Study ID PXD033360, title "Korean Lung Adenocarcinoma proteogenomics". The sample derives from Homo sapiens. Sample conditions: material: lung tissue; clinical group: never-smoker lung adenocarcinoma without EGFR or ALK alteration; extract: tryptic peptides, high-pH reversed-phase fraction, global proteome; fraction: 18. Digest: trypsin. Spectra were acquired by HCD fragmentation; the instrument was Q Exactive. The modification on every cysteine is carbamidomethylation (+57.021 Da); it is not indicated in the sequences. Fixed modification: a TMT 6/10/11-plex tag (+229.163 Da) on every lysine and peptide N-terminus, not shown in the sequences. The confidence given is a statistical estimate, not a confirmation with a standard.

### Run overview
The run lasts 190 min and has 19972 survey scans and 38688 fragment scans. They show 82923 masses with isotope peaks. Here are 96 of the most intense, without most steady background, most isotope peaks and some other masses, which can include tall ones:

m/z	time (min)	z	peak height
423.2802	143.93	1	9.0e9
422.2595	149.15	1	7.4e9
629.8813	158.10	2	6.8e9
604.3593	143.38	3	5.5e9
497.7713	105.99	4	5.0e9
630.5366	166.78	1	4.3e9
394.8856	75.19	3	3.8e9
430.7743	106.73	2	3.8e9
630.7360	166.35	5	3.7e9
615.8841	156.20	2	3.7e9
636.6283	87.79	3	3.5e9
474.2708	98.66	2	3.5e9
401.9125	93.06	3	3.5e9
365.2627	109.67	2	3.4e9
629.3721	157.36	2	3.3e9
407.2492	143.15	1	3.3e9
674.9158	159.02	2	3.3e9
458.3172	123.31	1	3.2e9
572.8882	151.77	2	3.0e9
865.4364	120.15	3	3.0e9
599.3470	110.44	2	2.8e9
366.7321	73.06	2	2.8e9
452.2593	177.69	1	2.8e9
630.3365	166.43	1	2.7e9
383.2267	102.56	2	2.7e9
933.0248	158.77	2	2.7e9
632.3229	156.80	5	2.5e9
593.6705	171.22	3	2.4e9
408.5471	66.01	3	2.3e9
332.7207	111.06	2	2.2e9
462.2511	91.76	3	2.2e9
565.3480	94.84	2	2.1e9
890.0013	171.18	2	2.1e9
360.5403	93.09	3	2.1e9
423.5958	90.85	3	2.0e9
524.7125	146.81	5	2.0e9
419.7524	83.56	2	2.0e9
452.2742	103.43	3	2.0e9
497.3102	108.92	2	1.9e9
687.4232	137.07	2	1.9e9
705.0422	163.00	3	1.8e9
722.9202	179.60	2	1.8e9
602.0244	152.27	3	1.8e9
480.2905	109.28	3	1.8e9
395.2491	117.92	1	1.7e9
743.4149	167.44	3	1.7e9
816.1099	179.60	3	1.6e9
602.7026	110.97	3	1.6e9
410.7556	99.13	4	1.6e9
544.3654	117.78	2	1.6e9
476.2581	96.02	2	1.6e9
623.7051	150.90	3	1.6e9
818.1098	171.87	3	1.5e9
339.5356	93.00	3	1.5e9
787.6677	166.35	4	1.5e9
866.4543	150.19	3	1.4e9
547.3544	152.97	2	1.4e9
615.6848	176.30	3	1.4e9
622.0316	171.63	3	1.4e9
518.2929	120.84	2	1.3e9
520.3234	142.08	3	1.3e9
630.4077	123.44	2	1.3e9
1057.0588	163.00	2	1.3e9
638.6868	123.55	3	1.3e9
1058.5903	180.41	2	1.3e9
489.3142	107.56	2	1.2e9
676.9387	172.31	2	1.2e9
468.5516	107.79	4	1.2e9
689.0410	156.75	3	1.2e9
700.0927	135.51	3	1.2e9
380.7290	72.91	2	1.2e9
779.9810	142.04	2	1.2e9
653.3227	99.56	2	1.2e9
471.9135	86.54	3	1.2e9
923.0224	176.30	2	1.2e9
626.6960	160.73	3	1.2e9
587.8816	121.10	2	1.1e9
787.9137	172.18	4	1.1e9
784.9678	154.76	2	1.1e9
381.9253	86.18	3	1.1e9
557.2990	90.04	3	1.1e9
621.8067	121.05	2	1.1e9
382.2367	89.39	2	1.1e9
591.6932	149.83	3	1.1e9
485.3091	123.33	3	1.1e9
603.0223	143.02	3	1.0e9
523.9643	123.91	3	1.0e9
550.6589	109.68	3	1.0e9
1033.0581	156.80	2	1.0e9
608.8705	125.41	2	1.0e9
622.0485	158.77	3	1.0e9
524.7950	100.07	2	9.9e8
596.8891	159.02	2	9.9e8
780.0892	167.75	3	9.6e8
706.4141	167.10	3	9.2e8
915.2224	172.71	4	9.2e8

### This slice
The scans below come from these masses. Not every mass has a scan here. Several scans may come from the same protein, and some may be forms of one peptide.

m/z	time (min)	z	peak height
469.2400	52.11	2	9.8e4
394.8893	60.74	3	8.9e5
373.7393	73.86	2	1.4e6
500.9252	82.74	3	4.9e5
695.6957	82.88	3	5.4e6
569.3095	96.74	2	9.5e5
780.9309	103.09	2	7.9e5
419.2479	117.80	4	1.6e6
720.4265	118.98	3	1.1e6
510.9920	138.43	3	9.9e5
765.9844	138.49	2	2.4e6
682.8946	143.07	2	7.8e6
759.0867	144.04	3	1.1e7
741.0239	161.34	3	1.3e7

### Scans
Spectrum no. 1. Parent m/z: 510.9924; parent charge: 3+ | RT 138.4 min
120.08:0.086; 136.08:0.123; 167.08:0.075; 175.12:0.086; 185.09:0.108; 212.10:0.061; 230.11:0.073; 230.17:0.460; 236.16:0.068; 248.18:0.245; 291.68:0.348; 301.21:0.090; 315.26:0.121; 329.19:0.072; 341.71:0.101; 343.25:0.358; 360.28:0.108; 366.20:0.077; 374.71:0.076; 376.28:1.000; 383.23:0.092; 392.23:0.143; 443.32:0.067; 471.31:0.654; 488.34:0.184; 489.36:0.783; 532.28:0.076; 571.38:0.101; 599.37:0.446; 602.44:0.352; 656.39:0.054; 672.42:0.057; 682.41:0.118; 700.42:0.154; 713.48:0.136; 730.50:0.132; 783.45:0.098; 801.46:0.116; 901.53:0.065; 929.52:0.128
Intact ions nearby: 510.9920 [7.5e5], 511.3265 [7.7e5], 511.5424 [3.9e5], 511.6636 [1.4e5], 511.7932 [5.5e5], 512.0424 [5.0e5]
Fragment matches:
376.28,y1
489.36,y2
602.44,y3
730.50,y4
343.25,b1
471.31,b2
599.37,b3
700.42,b4
801.46,b5
929.52,b6
713.48,y4-NH3
682.41,b4-H2O
783.45,b5-H2O
315.26,a1
443.32,a2
571.38,a3
672.42,a4
901.53,a6
212.10,internal-QT-H2O
230.11,internal-QT
230.17,cleaved tag
Candidates:
- LQQTTQLIK, probability 0.99

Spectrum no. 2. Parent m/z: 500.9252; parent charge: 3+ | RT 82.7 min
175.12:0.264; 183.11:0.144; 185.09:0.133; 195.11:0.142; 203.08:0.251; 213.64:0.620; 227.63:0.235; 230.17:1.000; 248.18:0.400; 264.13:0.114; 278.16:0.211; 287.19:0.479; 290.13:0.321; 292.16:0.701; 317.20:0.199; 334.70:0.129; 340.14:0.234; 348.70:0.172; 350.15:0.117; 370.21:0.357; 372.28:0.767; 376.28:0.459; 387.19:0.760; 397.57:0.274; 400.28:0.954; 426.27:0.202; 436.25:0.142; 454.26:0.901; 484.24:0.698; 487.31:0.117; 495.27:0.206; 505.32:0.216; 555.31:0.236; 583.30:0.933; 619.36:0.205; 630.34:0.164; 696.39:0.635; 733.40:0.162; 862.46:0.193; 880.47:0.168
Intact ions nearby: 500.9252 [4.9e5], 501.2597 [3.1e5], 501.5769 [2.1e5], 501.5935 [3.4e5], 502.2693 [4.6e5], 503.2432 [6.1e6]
Fragment matches:
290.13,y3
387.19,y4
484.24,y5
317.20,b1
454.26,b2
227.63,b2²⁺
583.30,b3
292.16,b3²⁺
696.39,b4
348.70,b4²⁺
880.47,b6
436.25,b2-H2O
862.46,b6-H2O
426.27,a2
555.31,a3
185.09,internal-PS
195.11,internal-PP
230.17,cleaved tag
Candidates:
- SHELPSHPPPSS, probability 0.99

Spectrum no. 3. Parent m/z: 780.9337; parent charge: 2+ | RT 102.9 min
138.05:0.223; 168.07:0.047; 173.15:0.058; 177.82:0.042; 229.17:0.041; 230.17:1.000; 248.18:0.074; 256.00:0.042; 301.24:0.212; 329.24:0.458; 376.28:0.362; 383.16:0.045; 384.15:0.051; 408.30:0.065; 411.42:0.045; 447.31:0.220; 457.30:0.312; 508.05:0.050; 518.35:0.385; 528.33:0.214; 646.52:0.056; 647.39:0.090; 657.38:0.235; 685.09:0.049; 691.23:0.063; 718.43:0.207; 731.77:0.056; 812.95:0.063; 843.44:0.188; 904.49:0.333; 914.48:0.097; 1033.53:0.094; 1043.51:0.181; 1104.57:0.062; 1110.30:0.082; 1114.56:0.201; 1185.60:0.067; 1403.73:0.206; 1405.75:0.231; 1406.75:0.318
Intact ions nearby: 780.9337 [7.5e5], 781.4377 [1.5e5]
Fragment matches:
376.28,y1
447.31,y2
518.35,y3
647.39,y4
718.43,y5
904.49,y7
1033.53,y8
1104.57,y9
329.24,b1
457.30,b2
528.33,b3
657.38,b4
843.44,b6
914.48,b7
1043.51,b8
1114.56,b9
1185.60,b10
301.24,a1
230.17,cleaved tag
Candidates:
- VQAEGEAEAAK, probability 0.99

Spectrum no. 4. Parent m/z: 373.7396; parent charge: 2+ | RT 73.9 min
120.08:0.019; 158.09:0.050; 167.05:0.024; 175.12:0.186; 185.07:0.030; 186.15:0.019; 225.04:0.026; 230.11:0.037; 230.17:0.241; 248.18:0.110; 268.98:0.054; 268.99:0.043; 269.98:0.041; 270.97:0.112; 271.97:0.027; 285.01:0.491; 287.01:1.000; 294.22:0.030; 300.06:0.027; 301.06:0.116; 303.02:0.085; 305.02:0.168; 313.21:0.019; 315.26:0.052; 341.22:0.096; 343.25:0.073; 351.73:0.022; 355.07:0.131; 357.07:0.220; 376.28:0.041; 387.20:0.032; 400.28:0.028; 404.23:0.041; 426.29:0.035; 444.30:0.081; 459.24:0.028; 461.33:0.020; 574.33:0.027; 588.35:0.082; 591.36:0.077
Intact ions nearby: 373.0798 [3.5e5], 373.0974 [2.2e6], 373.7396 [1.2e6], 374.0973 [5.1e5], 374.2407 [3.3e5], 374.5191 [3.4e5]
Fragment matches: none
Candidates: none found

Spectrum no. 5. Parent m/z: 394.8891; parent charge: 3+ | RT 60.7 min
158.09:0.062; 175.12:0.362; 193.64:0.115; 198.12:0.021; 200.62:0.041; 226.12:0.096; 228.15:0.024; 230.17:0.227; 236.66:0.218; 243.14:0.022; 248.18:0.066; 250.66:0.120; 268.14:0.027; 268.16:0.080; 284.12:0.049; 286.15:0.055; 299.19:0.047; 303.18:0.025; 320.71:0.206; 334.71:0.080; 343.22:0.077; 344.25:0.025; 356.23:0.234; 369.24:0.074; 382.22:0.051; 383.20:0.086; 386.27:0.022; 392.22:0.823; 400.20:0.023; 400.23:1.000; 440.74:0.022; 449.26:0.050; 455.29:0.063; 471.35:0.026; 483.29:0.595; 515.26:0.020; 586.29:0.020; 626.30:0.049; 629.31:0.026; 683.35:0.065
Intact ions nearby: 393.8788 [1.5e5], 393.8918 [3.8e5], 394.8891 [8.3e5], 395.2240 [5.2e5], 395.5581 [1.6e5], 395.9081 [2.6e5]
Fragment matches:
175.12,y1
303.18,y2
400.23,y3
200.62,y3²⁺
515.26,y4
586.29,y5
683.35,y6
386.27,b1
193.64,b1²⁺
250.66,b2²⁺
299.19,b3²⁺
334.71,b4²⁺
392.22,b5²⁺
440.74,b6²⁺
158.09,y1-NH3
286.15,y2-NH3
382.22,y3-H2O
383.20,y3-NH3
483.29,b2-NH3
198.12,internal-PQ-CO
226.12,internal-PQ
284.12,internal-PAD
230.17,cleaved tag
Candidates:
- RNPADPQR, probability 0.99

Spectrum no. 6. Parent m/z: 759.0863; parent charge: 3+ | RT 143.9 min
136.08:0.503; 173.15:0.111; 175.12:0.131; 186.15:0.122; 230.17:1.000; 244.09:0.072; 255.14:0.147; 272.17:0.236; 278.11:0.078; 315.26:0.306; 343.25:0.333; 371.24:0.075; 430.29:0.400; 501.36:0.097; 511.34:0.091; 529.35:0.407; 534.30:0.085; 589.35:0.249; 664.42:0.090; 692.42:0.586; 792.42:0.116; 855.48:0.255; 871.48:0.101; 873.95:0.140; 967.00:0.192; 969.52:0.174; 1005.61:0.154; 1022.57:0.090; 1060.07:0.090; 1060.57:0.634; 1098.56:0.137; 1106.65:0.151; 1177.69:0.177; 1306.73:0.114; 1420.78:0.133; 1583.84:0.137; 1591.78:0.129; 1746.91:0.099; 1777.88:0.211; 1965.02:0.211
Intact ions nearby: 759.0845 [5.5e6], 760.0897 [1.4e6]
Fragment matches:
175.12,y1
272.17,y2
371.24,y3
534.30,y4
1005.61,y7
1106.65,y8
1177.69,y9
589.35,y9²⁺
1306.73,y10
1420.78,y11
1583.84,y12
792.42,y12²⁺
1746.91,y13
873.95,y13²⁺
967.00,y15²⁺
343.25,b1
430.29,b2
529.35,b3
692.42,b4
855.48,b5
969.52,b6
1098.56,b7
871.48,b12²⁺
255.14,y2-NH3
511.34,b3-H2O
315.26,a1
501.36,a3
664.42,a4
244.09,internal-NE
278.11,internal-YN
136.08,imm Y
230.17,cleaved tag
Candidates:
- ISVYYNEATGGKYVPR, probability 0.99

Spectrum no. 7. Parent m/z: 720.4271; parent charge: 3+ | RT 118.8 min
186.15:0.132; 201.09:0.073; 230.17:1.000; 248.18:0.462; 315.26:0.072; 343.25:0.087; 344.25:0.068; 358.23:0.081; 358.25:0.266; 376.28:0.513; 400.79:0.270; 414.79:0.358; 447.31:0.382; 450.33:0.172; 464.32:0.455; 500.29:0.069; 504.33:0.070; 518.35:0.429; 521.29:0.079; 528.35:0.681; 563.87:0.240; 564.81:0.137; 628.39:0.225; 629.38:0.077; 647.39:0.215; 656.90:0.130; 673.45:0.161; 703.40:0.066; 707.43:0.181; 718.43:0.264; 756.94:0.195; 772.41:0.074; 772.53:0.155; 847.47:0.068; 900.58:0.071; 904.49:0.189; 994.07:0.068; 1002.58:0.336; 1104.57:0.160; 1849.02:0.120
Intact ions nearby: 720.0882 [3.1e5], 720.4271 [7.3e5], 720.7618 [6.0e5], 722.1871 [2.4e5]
Relative to scan 3, this peptide measures about 598.41 Da heavier. The peaks in common include that scan's y1, y2, y3, y4, y5, y7 and y9.
Fragment matches:
376.28,y1
447.31,y2
518.35,y3
647.39,y4
718.43,y5
847.47,y6
904.49,y7
1104.57,y9
358.23,b1
358.25,b2²⁺
414.79,b3²⁺
464.32,b4²⁺
528.35,b5²⁺
563.87,b6²⁺
628.39,b7²⁺
656.90,b8²⁺
756.94,b10²⁺
629.38,y4-H2O
201.09,internal-AE
230.17,cleaved tag
Candidates:
- QKIVQAEGEAEAAK, probability 0.99

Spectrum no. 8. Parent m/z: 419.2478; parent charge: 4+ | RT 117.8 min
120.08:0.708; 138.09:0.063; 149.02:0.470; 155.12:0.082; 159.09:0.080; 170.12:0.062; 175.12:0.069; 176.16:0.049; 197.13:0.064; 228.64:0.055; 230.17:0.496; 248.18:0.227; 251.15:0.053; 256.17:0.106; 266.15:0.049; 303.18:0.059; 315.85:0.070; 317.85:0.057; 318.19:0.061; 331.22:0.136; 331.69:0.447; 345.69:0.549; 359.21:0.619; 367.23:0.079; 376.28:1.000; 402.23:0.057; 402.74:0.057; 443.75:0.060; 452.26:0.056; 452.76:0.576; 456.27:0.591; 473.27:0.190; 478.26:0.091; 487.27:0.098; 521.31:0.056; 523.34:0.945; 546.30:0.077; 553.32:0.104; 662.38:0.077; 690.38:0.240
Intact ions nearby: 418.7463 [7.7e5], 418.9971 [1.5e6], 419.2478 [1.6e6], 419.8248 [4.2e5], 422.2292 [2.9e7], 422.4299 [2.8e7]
Fragment matches:
376.28,y1
523.34,y2
359.21,b1
456.27,b2
553.32,b3
690.38,b4
345.69,b4²⁺
402.23,b5²⁺
331.22,a1
662.38,a4
251.15,internal-HL
120.08,imm F
230.17,cleaved tag
402.74,b5²⁺ isotope
Candidates:
- EPPHLM[Oxidation]SIFK isolated at M+1, probability 0.90

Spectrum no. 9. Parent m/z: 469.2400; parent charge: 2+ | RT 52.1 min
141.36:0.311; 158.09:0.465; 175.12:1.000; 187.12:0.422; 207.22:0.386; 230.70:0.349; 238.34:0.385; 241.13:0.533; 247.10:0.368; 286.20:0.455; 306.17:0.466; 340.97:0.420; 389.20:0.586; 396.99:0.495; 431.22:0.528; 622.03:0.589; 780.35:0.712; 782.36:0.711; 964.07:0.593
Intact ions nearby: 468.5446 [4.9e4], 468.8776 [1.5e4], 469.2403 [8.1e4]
Fragment matches: none
Candidates: unknown

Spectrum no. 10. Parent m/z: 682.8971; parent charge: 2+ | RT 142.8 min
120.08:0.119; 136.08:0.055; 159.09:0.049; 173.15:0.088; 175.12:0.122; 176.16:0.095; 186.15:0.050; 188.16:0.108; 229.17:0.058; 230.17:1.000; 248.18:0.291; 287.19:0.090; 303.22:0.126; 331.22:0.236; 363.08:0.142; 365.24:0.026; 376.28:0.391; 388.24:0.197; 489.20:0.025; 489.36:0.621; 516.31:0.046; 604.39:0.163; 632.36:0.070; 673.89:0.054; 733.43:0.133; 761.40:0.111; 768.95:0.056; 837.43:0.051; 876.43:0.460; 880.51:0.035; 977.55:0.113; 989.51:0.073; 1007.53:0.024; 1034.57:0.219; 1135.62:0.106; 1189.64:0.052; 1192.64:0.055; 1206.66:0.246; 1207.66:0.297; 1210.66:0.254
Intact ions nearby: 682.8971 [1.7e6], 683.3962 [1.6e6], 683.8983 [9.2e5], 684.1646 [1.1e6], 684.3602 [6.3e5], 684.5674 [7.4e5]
Fragment matches:
376.28,y1
489.36,y2
604.39,y3
733.43,y4
880.51,y5
977.55,y6
1034.57,y7
331.22,b1
388.24,b2
632.36,b4
761.40,b5
876.43,b6
989.51,b7
303.22,a1
673.89,precursor-H2O²⁺
489.20,internal-PFED
120.08,imm F
230.17,cleaved tag
Candidates:
- TGPFEDLK, probability 0.99

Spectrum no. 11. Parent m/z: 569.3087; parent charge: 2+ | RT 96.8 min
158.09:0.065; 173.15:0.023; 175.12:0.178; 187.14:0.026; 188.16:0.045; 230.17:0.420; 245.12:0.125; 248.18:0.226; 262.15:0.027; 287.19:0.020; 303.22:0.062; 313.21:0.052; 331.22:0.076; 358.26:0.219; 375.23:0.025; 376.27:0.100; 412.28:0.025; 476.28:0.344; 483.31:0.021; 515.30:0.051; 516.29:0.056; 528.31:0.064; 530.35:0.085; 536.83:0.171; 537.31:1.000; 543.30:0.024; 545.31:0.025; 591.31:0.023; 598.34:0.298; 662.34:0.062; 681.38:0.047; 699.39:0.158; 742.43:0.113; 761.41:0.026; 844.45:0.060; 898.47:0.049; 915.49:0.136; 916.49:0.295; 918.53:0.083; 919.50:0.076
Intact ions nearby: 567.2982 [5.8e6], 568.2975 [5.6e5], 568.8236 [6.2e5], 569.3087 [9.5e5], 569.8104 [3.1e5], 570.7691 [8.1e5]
Fragment matches:
175.12,y1
262.15,y2
375.23,y3
591.31,y5
761.41,y7
662.34,b4
158.09,y1-NH3
245.12,y2-NH3
412.28,b2-CH4SO
483.31,b3-CH4SO
598.34,b4-CH4SO
699.39,b5-CH4SO
537.31,precursor-CH4SO²⁺
230.17,cleaved tag
Candidates:
- M[Oxidation]VADTISR, probability 0.99

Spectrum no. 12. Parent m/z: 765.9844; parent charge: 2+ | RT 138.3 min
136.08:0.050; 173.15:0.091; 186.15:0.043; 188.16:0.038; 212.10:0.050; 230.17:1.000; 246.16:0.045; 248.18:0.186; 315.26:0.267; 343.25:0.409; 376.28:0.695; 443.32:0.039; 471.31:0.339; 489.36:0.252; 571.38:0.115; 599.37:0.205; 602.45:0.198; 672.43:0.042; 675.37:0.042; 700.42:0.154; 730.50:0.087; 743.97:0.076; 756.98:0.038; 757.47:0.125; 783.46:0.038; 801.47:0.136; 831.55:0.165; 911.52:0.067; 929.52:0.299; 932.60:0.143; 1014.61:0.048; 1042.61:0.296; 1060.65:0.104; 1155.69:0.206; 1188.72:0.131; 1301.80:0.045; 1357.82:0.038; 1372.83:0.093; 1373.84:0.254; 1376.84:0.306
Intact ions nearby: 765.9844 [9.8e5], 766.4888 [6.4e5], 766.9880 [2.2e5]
The same neutral mass as scan 1, at another charge and at about the same time. The peaks in common include scan 1's b3, b4, b5, b6, y1, y2, y3 and y4.
Fragment matches:
376.28,y1
489.36,y2
602.45,y3
730.50,y4
831.55,y5
932.60,y6
1060.65,y7
1188.72,y8
343.25,b1
471.31,b2
599.37,b3
700.42,b4
801.47,b5
929.52,b6
1042.61,b7
1155.69,b8
783.46,b5-H2O
911.52,b6-H2O
315.26,a1
443.32,a2
571.38,a3
672.43,a4
1014.61,a7
756.98,precursor-H2O²⁺
757.47,precursor-NH3²⁺
230.17,cleaved tag
Candidates:
- LQQTTQLIK, probability 0.99

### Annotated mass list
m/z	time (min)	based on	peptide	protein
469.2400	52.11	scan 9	unknown	-
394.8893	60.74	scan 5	RNPADPQR	EFEMP1
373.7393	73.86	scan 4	unknown	-
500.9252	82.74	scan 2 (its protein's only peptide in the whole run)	SHELPSHPPPSS	AHSP (rests on one peptide)
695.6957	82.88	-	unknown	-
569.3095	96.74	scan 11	M[Oxidation]VADTISR	VIL1
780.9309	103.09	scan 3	VQAEGEAEAAK	PHB2
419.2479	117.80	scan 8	EPPHLM[Oxidation]SIFK isolated at M+1	VIL1
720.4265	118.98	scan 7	QKIVQAEGEAEAAK	PHB2
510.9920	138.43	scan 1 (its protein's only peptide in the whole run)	LQQTTQLIK	TXLNG (rests on one peptide)
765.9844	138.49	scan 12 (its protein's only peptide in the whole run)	LQQTTQLIK	TXLNG (rests on one peptide)
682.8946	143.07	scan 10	TGPFEDLK	SYK
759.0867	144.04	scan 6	ISVYYNEATGGKYVPR	TUBB
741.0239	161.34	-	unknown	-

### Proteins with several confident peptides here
- Scans 3 and 7: 2 peptides of Prohibitin-2 (PHB2, Q99623). These scans cover residues 223-236 of its 299 residues.
- Scans 8 and 11: 2 peptides of Villin-1 (VIL1, P09327). These scans cover residues 484-493 and 572-579 of its 827 residues.